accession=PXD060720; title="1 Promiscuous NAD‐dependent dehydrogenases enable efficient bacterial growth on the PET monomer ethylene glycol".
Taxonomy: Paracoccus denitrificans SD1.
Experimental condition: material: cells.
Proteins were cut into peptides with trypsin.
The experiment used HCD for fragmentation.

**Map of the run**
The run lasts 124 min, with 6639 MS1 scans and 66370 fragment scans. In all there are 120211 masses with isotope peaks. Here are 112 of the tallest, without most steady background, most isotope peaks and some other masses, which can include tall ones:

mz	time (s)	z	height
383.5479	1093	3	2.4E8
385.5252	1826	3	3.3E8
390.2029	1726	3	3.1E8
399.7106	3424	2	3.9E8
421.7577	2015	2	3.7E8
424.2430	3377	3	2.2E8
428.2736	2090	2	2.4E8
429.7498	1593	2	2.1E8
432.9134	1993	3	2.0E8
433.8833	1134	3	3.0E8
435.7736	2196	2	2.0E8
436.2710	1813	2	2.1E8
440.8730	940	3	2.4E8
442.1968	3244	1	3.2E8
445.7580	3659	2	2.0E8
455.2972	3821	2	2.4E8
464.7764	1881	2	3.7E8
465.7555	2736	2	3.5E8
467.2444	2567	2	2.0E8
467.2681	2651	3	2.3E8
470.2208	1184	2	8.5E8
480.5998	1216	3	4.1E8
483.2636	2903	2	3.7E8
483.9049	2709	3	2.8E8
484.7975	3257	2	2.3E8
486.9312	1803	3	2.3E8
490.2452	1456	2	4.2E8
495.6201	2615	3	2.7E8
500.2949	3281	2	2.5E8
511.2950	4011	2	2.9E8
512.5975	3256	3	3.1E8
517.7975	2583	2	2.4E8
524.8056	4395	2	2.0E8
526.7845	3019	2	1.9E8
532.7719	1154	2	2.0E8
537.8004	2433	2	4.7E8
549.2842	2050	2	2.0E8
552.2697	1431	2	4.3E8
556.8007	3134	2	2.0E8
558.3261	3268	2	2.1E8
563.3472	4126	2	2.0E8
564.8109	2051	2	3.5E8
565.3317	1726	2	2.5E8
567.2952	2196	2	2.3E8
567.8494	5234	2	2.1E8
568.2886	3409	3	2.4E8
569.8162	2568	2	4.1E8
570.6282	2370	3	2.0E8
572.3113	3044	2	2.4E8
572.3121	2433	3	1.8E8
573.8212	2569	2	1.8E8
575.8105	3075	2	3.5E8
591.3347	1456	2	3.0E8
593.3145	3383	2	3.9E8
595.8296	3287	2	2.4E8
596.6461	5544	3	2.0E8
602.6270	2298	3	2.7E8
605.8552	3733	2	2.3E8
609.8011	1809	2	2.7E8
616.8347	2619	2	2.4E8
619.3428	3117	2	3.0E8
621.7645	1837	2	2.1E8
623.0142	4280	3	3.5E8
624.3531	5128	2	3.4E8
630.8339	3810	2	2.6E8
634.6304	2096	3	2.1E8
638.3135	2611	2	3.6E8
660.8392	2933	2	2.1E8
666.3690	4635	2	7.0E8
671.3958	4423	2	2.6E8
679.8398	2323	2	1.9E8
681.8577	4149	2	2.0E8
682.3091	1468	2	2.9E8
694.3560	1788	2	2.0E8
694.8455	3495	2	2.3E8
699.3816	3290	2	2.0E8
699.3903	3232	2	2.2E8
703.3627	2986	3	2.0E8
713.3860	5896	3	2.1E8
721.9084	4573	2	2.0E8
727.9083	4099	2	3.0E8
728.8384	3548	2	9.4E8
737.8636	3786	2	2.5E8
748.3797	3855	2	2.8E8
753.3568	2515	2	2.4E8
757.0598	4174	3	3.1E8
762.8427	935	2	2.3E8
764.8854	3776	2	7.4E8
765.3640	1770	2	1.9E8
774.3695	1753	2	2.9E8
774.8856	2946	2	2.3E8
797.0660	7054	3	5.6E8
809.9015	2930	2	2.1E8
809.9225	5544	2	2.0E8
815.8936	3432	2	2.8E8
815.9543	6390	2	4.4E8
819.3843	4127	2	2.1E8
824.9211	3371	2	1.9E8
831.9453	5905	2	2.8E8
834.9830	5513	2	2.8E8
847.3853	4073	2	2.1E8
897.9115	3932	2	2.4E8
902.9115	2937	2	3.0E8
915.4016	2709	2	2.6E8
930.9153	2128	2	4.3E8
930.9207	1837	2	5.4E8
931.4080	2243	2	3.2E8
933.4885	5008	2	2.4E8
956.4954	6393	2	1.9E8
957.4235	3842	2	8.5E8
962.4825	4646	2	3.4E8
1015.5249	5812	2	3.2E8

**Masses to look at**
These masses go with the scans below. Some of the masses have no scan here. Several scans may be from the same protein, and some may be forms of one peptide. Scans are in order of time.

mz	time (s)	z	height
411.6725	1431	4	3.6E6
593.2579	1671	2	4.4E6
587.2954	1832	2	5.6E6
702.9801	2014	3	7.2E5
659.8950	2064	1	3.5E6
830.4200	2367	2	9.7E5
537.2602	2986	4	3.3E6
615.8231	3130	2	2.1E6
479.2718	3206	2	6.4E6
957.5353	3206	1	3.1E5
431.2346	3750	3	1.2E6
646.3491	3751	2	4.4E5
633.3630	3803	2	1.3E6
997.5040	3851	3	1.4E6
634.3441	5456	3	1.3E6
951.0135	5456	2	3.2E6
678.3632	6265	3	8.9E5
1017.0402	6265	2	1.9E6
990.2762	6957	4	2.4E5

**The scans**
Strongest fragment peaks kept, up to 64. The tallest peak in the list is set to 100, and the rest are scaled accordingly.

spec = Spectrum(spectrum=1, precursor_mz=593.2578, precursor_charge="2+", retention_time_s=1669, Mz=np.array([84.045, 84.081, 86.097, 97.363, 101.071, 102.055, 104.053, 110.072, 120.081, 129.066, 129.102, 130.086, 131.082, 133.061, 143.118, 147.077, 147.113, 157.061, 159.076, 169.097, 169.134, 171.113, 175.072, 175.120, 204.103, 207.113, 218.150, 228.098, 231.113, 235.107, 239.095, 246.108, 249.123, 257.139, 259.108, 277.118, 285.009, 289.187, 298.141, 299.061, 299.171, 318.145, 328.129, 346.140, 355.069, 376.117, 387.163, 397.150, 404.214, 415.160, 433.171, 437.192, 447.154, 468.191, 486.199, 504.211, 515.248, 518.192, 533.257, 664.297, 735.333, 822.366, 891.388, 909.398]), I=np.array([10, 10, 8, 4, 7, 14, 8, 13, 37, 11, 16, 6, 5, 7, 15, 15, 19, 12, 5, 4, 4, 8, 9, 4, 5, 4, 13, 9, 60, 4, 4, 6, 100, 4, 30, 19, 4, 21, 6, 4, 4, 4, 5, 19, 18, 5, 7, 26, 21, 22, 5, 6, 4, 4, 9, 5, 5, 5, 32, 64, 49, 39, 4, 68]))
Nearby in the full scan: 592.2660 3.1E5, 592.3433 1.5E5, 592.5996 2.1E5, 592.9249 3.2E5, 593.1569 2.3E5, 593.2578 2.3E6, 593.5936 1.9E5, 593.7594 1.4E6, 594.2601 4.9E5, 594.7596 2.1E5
Assignment: EFSSAMEDAAK
Certainty: 0.99
Protein: Twin-arginine translocation protein, TatB subunit (Pden_0908, A1B0H5)
Peak identities: 84.045 = imm(E-18), 84.081 = imm(K-17), 102.055 = a1, 104.053 = imm(M), 120.081 = imm(F), 129.102 = y1-18, 130.086 = y1-17, 131.082 = int SA-28, 147.077 = int SS-28, 147.113 = y1, 157.061 = int SS-18, 159.076 = int SA, 175.072 = int SS, 207.113 = int FS-28, 218.150 = y2, 228.098 = int SSA-18, 235.107 = int FS, 246.108 = int SSA, 249.123 = a2, 259.108 = b2-18, 277.118 = b2, 289.187 = y3, 346.140 = b3-18, 376.117 = int MED, 404.214 = y4, 433.171 = b4-18, 447.154 = int AMED, 504.211 = b5-18, 515.248 = y5-18, 533.257 = y5, 664.297 = y6, 735.333 = y7, 822.366 = y8, 891.388 = y9-18, 909.398 = y9

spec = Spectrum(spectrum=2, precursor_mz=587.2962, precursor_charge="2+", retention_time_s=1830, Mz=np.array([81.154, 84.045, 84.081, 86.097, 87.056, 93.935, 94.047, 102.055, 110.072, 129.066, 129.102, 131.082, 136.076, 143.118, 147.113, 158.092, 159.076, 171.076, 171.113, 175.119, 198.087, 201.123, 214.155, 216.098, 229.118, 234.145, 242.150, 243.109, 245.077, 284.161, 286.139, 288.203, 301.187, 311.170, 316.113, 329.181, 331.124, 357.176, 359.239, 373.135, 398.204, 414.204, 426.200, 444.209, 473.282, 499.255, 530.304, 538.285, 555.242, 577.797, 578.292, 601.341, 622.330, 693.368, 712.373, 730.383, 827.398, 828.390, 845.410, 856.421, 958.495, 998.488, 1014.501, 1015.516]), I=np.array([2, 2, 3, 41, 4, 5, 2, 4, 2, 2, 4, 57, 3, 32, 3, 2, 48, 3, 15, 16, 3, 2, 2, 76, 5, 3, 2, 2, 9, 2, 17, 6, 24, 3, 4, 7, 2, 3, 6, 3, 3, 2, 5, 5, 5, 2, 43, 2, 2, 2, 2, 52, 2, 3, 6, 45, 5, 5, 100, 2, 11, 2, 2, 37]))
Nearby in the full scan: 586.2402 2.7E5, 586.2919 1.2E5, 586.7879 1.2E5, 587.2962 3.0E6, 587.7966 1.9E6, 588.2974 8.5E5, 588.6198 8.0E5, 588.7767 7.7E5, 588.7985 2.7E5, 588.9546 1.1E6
Assignment: SAGLDEAGNALR
Certainty: 0.99
Protein: Twin-arginine translocation protein, TatB subunit (Pden_0908, A1B0H5)
Peak identities: 84.045 = imm(E-18), 86.097 = imm(L/I), 87.056 = imm(N), 102.055 = imm(E), 129.066 = int AG, 131.082 = a2, 143.118 = int GL-28, 158.092 = y1-17, 159.076 = b2, 171.113 = int GL, 175.119 = y1, 198.087 = b3-18, 201.123 = int LD-28, 216.098 = b3, 229.118 = int LD, 242.150 = int AGL, 243.109 = int AGN, 245.077 = int DE, 286.139 = int GLD, 288.203 = y2, 301.187 = a4, 311.170 = b4-18, 316.113 = int DEA, 329.181 = b4, 357.176 = int AGLD, 359.239 = y3, 373.135 = int DEAG, 414.204 = y8-18^2+, 426.200 = b5-18, 444.209 = b5, 473.282 = y4, 499.255 = y10-18^2+, 530.304 = y5, 555.242 = b6-18, 578.292 = precursor-18^2+, 601.341 = y6, 712.373 = y7-18, 730.383 = y7, 827.398 = y8-18, 828.390 = y8-17, 845.410 = y8, 958.495 = y9, 998.488 = y10-17, 1015.516 = y10

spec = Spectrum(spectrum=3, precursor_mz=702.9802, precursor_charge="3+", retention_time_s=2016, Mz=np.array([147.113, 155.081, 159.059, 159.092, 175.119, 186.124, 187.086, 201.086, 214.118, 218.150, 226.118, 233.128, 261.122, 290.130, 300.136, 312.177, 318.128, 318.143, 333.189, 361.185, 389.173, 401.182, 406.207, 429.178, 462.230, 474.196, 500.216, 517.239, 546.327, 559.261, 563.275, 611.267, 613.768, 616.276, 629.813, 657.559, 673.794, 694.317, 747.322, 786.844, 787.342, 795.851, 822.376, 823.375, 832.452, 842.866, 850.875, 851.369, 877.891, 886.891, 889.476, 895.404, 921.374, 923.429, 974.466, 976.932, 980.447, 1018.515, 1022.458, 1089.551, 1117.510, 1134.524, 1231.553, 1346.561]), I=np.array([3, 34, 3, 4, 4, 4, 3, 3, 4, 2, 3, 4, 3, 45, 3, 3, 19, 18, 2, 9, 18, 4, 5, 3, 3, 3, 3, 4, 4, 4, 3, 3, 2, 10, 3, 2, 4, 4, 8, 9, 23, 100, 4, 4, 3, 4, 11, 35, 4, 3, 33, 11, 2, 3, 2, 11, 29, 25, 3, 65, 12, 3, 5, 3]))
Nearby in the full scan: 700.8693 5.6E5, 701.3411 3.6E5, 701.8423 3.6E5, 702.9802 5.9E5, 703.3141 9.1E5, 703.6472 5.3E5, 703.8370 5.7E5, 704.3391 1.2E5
Assignment: GPYAQPFDNHGTQMTEGTR
Certainty: 0.99
Protein: YncI copper-binding domain-containing protein (Pden_4444, A1BAG4)
Peak identities: 155.081 = b2, 175.119 = y1, 226.118 = int QP, 233.128 = int PY-28, 261.122 = int PY, 300.136 = b3-18, 318.143 = b3, 333.189 = y3, 462.230 = y4, 474.196 = int PFDN, 500.216 = b5-17, 517.239 = b5, 559.261 = y10^2+, 563.275 = y5, 616.276 = y11^2+, 673.794 = y12^2+, 694.317 = y6, 747.322 = y13^2+, 786.844 = y14-18^2+, 787.342 = y14-17^2+, 795.851 = y14^2+, 822.376 = y7, 823.375 = y7 13C, 850.875 = y15-18^2+, 851.369 = y15-17^2+, 886.891 = y16-17^2+, 895.404 = y16^2+, 923.429 = y8, 976.932 = y17^2+, 980.447 = y9, 1117.510 = y10, 1231.553 = y11, 1346.561 = y12
Another precursor seems to contribute: MWAEGQSASQIAK, charge 2, m/z 703.84; its peaks: 147.113 = y1, 218.150 = y2, 318.128 = b2, 546.327 = y5, 832.452 = y8, 889.476 = y9, 1018.515 = y10, 1089.551 = y11

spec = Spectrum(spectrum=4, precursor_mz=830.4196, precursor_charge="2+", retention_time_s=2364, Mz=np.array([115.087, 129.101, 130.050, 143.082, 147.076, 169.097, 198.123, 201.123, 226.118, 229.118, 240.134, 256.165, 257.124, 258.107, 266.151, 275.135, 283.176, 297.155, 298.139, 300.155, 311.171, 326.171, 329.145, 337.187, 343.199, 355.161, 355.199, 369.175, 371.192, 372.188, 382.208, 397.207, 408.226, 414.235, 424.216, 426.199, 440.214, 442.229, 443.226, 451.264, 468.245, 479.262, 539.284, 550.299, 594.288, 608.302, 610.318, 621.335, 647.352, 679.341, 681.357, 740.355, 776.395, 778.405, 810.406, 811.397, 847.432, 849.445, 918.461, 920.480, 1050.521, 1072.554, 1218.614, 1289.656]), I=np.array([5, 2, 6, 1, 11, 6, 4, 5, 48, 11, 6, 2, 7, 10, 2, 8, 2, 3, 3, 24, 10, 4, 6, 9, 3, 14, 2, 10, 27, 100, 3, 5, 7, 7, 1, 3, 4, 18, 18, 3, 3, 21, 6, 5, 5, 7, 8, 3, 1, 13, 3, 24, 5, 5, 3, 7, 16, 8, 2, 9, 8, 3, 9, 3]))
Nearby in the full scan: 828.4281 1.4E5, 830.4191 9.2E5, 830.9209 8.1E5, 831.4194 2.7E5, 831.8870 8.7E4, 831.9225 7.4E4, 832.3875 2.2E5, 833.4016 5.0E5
Assignment: DLAAAPAPAAAPAEAPQQ
Certainty: 0.99
Protein: Invasion associated locus B family protein (Pden_1381, A1B1T8)
Peak identities: 115.087 = int AA-28, 130.050 = y1-17, 143.082 = int AA, 147.076 = y1, 169.097 = int AP, 198.123 = int PQ-28, 201.123 = a2, 226.118 = int PQ, 229.118 = b2, 240.134 = int AAP, 256.165 = int LAA, 257.124 = y2-18, 258.107 = y2-17, 266.151 = int PAP, 275.135 = y2, 297.155 = int APQ, 298.139 = int PAE, 300.155 = b3, 311.171 = int AAAP, 337.187 = int APAP, 343.199 = a4, 355.161 = y3-17, 369.175 = int APAE, 371.192 = b4, 372.188 = y3, 408.226 = int PAPAA, 414.235 = a5, 424.216 = b5-18, 426.199 = y4-17, 442.229 = b5, 443.226 = y4, 479.262 = int PAPAAA, 539.284 = b6, 594.288 = int PAEAPQ, 610.318 = b7, 740.355 = y7, 778.405 = b9, 811.397 = y8, 849.445 = b10, 920.480 = b11, 1050.521 = y11, 1218.614 = y13, 1289.656 = y14

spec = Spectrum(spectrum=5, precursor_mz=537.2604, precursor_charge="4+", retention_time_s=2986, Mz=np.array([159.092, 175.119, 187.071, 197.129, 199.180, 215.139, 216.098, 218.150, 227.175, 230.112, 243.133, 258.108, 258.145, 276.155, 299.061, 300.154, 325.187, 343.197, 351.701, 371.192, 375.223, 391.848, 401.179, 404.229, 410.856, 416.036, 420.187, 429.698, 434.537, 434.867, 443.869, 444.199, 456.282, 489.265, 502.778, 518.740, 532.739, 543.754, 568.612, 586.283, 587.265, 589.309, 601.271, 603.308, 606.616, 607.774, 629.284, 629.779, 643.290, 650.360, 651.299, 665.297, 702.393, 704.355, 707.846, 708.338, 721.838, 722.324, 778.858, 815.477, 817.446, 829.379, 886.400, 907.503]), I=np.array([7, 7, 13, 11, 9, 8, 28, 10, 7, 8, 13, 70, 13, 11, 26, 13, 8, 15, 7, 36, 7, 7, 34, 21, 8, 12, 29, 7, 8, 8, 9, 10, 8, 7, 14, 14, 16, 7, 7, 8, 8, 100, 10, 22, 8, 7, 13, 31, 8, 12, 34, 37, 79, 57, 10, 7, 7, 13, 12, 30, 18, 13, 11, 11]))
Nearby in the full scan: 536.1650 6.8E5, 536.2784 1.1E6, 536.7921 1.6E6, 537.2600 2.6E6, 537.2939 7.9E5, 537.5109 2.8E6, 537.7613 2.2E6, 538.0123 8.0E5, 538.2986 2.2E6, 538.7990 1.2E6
Assignment: not identified
A peptide near this m/z would explain some peaks: AGELIGQWAK, charge 2, m/z 536.79; its peaks: 218.150 = y2, 258.108 = b3, 371.192 = b4, 404.229 = y3, 589.309 = y5, 702.393 = y6, 815.477 = y7

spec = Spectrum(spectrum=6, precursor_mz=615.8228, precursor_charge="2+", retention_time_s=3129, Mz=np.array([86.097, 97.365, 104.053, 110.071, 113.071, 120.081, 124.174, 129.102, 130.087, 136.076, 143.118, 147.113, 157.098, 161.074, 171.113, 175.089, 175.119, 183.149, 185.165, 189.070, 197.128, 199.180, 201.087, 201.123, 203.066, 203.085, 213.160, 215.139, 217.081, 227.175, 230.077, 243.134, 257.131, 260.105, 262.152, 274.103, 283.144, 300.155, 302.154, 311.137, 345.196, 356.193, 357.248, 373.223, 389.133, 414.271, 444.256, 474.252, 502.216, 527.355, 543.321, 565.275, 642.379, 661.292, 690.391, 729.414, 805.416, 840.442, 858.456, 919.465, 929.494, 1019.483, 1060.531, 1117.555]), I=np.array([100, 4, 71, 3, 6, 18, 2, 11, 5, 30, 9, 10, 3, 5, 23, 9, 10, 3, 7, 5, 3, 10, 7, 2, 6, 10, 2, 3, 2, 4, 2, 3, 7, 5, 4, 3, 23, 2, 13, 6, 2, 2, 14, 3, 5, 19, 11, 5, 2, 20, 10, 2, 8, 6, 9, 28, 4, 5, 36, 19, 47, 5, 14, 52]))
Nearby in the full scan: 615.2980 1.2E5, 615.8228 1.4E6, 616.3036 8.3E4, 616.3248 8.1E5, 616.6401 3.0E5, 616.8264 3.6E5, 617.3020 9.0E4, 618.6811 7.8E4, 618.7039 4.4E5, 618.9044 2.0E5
Assignment: IGMAESDLGPLK
Certainty: 0.99
Protein: Invasion associated locus B family protein (Pden_1381, A1B1T8)
Peak identities: 86.097 = imm(L/I), 104.053 = imm(M), 129.102 = y1-18, 130.087 = y1-17, 143.118 = a2, 147.113 = y1, 161.074 = int GM-28, 171.113 = b2, 175.089 = int MA-28, 189.070 = int GM, 201.087 = int AE, 203.066 = int SD, 203.085 = int MA, 217.081 = int ES, 260.105 = int GMA, 302.154 = b3, 357.248 = y3, 414.271 = y4, 527.355 = y5, 642.379 = y6, 729.414 = y7, 840.442 = y8-18, 858.456 = y8, 929.494 = y9, 1060.531 = y10, 1117.555 = y11
Another precursor seems to contribute: YFNDFVAPTR, charge 2, m/z 615.30; its peaks: 175.119 = y1, 311.137 = b2, 444.256 = y4, 690.391 = y6, 805.416 = y7, 919.465 = y8

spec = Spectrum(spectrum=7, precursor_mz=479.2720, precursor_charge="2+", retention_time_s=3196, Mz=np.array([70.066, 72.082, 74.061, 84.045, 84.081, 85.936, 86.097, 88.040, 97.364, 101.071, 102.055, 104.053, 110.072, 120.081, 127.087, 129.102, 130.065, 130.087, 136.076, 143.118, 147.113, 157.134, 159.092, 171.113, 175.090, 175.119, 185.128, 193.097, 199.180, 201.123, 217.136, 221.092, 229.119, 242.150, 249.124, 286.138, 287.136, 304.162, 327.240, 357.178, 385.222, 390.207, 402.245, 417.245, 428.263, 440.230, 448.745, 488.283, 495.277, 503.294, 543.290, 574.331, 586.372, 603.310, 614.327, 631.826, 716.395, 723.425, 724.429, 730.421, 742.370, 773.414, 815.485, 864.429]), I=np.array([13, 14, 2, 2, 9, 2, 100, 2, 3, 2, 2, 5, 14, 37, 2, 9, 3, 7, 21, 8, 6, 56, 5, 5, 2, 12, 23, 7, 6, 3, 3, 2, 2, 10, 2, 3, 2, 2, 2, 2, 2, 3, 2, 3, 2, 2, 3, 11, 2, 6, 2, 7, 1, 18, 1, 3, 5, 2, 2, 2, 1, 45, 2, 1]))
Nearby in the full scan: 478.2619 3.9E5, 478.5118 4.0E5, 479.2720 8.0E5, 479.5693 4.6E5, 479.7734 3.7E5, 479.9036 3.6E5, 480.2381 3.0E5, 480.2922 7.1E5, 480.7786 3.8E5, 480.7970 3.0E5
Assignment: ALGLDALER
Certainty: 0.99
Protein: Twin-arginine translocation protein, TatB subunit (Pden_0908, A1B0H5)
Peak identities: 84.045 = imm(E-18), 86.097 = imm(L/I), 88.040 = imm(D), 102.055 = imm(E), 143.118 = int LG-28, 157.134 = a2, 171.113 = int LG, 175.119 = y1, 185.128 = b2, 201.123 = int LD-28, 229.119 = int LD, 242.150 = b3, 286.138 = int GLD, 287.136 = y2-17, 304.162 = y2, 357.178 = int GLDA, 417.245 = y3, 488.283 = y4, 603.310 = y5, 716.395 = y6, 773.414 = y7

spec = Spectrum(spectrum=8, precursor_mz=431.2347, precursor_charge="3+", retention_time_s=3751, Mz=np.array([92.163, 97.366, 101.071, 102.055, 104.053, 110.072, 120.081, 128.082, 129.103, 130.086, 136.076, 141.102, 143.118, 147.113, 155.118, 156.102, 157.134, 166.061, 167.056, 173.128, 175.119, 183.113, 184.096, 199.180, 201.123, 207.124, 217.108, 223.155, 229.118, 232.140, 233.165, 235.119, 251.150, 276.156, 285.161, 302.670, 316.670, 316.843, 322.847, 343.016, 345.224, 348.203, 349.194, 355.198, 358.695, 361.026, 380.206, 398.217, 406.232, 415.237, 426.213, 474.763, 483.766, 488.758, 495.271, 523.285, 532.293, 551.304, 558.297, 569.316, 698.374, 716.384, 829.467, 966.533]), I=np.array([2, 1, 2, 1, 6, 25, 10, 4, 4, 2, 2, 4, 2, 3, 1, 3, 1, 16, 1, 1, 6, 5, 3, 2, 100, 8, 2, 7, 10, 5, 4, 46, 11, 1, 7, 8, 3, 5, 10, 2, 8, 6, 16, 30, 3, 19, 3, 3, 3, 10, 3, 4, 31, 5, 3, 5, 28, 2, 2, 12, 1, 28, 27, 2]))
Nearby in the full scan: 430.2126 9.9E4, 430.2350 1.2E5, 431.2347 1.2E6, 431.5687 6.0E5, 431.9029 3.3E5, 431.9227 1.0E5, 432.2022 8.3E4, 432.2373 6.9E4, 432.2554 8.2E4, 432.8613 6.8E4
Assignment: DLPHLFHSLGR
Certainty: 0.99
Protein: Twin-arginine translocation protein, TatB subunit (Pden_0908, A1B0H5)
Peak identities: 110.072 = imm(H), 120.081 = imm(F), 175.119 = y1, 201.123 = a2, 207.124 = int PH-28, 223.155 = int HL-28, 229.118 = b2, 232.140 = y2, 235.119 = int PH, 251.150 = int HL, 276.156 = y5-18^2+, 285.161 = y5^2+, 322.847 = y8^3+, 345.224 = y3, 348.203 = int LPH, 355.198 = y9^3+, 358.695 = y6^2+, 398.217 = int HLF, 406.232 = y7-18^2+, 415.237 = y7^2+, 474.763 = y8-18^2+, 483.766 = y8^2+, 495.271 = int PHLF, 523.285 = y9-18^2+, 532.293 = y9^2+, 551.304 = y5-18, 569.316 = y5, 698.374 = y6-18, 716.384 = y6, 829.467 = y7, 966.533 = y8

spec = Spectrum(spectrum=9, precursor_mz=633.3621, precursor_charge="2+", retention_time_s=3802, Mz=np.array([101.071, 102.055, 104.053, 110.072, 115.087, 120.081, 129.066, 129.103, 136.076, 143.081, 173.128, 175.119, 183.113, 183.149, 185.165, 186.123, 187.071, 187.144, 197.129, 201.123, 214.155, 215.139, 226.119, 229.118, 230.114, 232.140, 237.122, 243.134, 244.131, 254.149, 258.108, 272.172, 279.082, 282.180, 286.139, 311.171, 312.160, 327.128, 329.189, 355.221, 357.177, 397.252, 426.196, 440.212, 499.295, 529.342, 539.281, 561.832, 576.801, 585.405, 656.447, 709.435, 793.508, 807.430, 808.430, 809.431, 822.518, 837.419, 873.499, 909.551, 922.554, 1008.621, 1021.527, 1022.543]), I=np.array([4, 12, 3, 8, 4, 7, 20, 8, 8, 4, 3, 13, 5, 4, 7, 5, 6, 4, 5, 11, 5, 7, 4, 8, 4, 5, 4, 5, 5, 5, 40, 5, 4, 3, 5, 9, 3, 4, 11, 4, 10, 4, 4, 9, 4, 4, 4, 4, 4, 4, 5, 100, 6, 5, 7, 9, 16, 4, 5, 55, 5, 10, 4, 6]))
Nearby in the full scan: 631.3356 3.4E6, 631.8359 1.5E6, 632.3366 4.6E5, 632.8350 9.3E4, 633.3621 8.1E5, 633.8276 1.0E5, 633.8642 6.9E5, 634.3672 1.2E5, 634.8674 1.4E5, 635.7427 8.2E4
Assignment: AGEVSLPLAVGPR
Certainty: 0.99
Protein: YncI copper-binding domain-containing protein (Pden_4444, A1BAG4)
Peak identities: 101.071 = a2, 102.055 = imm(E), 129.066 = b2, 173.128 = int SL-28, 175.119 = y1, 183.113 = int SL-18, 187.071 = int GE, 201.123 = int SL, 229.118 = int EV, 230.114 = a3, 254.149 = int VGP, 258.108 = b3, 272.172 = y2, 282.180 = int PLA, 286.139 = int GEV, 329.189 = y3, 355.221 = y7^2+, 357.177 = b4, 426.196 = b5-18, 499.295 = y5, 539.281 = b6-18, 709.435 = y7, 822.518 = y8, 909.551 = y9, 1008.621 = y10

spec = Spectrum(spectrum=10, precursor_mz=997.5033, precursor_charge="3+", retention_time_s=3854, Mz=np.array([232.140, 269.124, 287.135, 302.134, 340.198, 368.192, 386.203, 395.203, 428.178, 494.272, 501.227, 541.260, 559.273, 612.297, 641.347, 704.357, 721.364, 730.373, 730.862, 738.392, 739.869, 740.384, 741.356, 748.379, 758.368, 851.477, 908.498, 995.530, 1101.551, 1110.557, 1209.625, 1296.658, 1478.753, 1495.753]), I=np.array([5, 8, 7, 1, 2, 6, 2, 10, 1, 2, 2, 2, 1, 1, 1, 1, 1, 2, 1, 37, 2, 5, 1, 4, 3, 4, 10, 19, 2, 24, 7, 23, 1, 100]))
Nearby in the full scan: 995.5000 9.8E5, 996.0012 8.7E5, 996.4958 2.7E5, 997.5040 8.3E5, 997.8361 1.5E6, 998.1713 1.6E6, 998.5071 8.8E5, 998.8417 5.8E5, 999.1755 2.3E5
Assignment: not identified

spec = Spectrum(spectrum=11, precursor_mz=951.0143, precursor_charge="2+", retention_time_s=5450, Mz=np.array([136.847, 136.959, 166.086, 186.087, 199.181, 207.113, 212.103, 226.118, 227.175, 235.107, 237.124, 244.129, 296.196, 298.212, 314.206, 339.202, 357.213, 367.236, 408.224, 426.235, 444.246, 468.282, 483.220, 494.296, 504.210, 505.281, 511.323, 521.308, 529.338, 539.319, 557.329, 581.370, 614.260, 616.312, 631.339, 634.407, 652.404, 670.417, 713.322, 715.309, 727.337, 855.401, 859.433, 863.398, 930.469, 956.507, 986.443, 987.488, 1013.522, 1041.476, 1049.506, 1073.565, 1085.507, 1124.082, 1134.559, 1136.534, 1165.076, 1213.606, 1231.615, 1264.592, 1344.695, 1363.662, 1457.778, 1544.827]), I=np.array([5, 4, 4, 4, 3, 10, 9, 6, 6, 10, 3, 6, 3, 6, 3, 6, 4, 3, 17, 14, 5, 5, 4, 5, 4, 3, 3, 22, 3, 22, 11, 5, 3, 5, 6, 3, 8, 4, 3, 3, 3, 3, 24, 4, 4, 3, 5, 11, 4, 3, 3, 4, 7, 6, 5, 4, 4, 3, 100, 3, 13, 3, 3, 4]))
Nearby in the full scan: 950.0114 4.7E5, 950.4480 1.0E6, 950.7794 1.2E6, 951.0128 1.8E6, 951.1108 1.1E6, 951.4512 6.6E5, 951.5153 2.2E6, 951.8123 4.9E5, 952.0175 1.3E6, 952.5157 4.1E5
Assignment: AATLSLLPFGAPQEQMVK
Certainty: 0.99
Protein: Invasion associated locus B family protein (Pden_1381, A1B1T8)
Peak identities: 199.181 = int LL-28, 226.118 = b3-18, 227.175 = int LL, 244.129 = b3, 296.196 = int LSL-18, 314.206 = int LSL, 339.202 = b4-18, 357.213 = b4, 426.235 = b5-18, 444.246 = b5, 483.220 = int PQEQ, 505.281 = y4, 539.319 = b6-18, 557.329 = b6, 614.260 = int PQEQM, 616.312 = y11^2+, 652.404 = b7-18, 670.417 = b7, 859.433 = y7, 930.469 = y8, 987.488 = y9, 1134.559 = y10, 1213.606 = y11-18, 1231.615 = y11, 1344.695 = y12, 1457.778 = y13, 1544.827 = y14

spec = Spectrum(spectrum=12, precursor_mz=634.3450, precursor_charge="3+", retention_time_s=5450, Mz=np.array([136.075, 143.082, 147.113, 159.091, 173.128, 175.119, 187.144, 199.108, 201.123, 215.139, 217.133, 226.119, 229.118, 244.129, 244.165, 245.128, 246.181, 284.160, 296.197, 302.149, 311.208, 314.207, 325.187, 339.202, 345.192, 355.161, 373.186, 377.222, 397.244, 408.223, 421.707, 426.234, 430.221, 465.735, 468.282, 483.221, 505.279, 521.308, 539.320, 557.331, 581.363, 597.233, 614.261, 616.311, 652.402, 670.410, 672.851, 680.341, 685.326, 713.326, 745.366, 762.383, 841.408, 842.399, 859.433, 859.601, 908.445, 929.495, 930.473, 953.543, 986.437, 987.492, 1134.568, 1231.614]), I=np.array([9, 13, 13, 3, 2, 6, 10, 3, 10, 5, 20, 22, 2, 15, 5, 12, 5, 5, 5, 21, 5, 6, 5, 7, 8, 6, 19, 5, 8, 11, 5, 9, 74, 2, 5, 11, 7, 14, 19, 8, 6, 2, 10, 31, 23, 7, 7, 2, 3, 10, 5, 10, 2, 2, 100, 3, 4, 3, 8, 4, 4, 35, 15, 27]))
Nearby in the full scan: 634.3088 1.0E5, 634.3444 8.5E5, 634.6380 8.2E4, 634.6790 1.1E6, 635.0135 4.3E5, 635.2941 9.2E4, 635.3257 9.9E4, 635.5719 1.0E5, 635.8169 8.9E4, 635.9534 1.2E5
Same neutral mass as scan 11, in a different charge state and at about the same time. The peaks in common include scan 11's b7, y4, y7, y8, y9, y10, y11 and y11^2+.
Assignment: AATLSLLPFGAPQEQMVK
Certainty: 0.99
Protein: Invasion associated locus B family protein (Pden_1381, A1B1T8)
Peak identities: 143.082 = b2, 147.113 = y1, 173.128 = int LS-28, 187.144 = int TL-28, 201.123 = int LS, 215.139 = int TL, 217.133 = int PF-28, 226.119 = b3-18, 244.129 = b3, 245.128 = int PF, 246.181 = y2, 296.197 = int LSL-18, 302.149 = int PFG, 314.207 = int LSL, 339.202 = b4-18, 355.161 = int PQE, 373.186 = y6-17^2+, 377.222 = y3, 421.707 = y7-17^2+, 426.234 = b5-18, 430.221 = y7^2+, 465.735 = y8^2+, 483.221 = int PQEQ, 505.279 = y4, 539.320 = b6-18, 557.331 = b6, 614.261 = int PQEQM, 616.311 = y11^2+, 652.402 = b7-18, 670.410 = b7, 672.851 = y12^2+, 713.326 = int PQEQMV, 762.383 = y6, 842.399 = y7-17, 859.433 = y7, 930.473 = y8, 953.543 = b10-18, 987.492 = y9, 1134.568 = y10, 1231.614 = y11

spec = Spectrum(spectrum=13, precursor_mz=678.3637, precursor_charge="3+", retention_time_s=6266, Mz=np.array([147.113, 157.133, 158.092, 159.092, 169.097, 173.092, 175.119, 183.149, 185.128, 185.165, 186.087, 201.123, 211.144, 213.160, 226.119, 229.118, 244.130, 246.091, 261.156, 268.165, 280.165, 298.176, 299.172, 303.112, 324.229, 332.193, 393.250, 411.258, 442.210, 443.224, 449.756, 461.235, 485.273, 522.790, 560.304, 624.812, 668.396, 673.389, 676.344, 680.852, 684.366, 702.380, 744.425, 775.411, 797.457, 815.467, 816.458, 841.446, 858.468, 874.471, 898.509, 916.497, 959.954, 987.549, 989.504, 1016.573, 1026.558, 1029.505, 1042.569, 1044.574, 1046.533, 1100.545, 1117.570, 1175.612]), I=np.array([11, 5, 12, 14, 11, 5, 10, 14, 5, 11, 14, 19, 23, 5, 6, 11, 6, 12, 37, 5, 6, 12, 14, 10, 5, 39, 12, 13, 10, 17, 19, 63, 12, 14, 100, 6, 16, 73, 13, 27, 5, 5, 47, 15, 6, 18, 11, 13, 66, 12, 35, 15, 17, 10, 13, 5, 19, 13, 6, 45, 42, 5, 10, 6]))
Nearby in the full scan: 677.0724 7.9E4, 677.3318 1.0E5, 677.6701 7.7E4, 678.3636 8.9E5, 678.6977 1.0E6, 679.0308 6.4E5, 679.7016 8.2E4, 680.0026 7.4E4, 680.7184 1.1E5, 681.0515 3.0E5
Assignment: LPLSLSGFTAGMNALVEANK
Certainty: 0.99
Protein: Invasion associated locus B family protein (Pden_1381, A1B1T8)
Peak identities: 147.113 = y1, 157.133 = int AL-28, 158.092 = int NA-28, 173.092 = int TA, 183.149 = a2, 185.128 = int AL, 185.165 = int LV-28, 186.087 = int NA, 201.123 = int LS, 211.144 = b2, 213.160 = int LV, 229.118 = int VE, 244.130 = y2-17, 246.091 = int MN, 261.156 = y2, 280.165 = int PLS-18, 298.176 = int PLS, 299.172 = int NAL, 303.112 = int GMN, 324.229 = b3, 332.193 = y3, 393.250 = b4-18, 411.258 = b4, 443.224 = y4-18, 461.235 = y4, 560.304 = y5, 668.396 = b7, 673.389 = y6, 744.425 = y7, 797.457 = b8-18, 815.467 = b8, 841.446 = y8-17, 858.468 = y8, 898.509 = b9-18, 987.549 = b10, 989.504 = y9, 1016.573 = a11, 1026.558 = b11-18, 1029.505 = y10-17, 1044.574 = b11, 1046.533 = y10, 1100.545 = y11-17, 1117.570 = y11, 1175.612 = b12

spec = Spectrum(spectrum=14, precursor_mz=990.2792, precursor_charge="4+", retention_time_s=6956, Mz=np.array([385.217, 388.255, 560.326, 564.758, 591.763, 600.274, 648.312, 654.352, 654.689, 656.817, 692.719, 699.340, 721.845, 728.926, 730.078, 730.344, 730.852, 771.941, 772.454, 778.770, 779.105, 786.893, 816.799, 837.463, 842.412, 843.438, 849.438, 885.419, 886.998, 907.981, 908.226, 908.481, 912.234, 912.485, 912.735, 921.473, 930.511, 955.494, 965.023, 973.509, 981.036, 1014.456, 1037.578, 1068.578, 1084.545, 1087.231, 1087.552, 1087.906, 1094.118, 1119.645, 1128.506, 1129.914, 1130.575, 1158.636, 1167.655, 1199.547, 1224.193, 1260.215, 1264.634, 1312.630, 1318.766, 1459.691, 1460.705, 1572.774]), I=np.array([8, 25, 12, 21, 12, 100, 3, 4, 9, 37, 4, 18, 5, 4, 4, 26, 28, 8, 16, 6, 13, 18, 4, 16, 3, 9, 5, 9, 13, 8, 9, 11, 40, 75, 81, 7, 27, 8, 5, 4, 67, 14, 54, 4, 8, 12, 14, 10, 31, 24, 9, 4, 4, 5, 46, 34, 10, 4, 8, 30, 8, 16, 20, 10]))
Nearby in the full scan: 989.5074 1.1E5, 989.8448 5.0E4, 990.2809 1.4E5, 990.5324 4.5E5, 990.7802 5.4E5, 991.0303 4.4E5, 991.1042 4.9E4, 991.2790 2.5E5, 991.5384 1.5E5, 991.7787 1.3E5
Assignment: unassigned

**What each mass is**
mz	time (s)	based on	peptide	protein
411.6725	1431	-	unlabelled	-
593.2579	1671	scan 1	EFSSAMEDAAK	Twin-arginine translocation protein, TatB subunit (A1B0H5)
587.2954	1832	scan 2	SAGLDEAGNALR	Twin-arginine translocation protein, TatB subunit (A1B0H5)
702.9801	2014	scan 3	GPYAQPFDNHGTQMTEGTR	YncI copper-binding domain-containing protein (A1BAG4)
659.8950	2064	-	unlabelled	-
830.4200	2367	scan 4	DLAAAPAPAAAPAEAPQQ	Invasion associated locus B family protein (A1B1T8)
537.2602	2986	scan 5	unlabelled	-
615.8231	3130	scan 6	IGMAESDLGPLK	Invasion associated locus B family protein (A1B1T8)
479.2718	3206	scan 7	ALGLDALER	Twin-arginine translocation protein, TatB subunit (A1B0H5)
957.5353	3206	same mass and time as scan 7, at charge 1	ALGLDALER	Twin-arginine translocation protein, TatB subunit (A1B0H5)
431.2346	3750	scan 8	DLPHLFHSLGR	Twin-arginine translocation protein, TatB subunit (A1B0H5)
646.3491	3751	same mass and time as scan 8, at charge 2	DLPHLFHSLGR	Twin-arginine translocation protein, TatB subunit (A1B0H5)
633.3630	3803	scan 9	AGEVSLPLAVGPR	YncI copper-binding domain-containing protein (A1BAG4)
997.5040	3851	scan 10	unlabelled	-
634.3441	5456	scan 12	AATLSLLPFGAPQEQMVK	Invasion associated locus B family protein (A1B1T8)
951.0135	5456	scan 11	AATLSLLPFGAPQEQMVK	Invasion associated locus B family protein (A1B1T8)
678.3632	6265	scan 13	LPLSLSGFTAGMNALVEANK	Invasion associated locus B family protein (A1B1T8)
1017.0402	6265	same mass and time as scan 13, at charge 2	LPLSLSGFTAGMNALVEANK	Invasion associated locus B family protein (A1B1T8)
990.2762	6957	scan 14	unlabelled	-

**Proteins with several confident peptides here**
- Scans 1, 2, 7 and 8: 4 peptides of Twin-arginine translocation protein, TatB subunit (Pden_0908, A1B0H5). These scans cover residues 24-34, 45-67 and 77-85 of its 167 residues.
- Scans 3 and 9: 2 peptides of YncI copper-binding domain-containing protein (Pden_4444, A1BAG4). These scans cover residues 86-104 and 303-315 of its 328 residues.
- Scans 4, 6, 11, 12 and 13: 4 peptides of Invasion associated locus B family protein (Pden_1381, A1B1T8). These scans cover residues 192-203 and 207-262 of its 262 residues.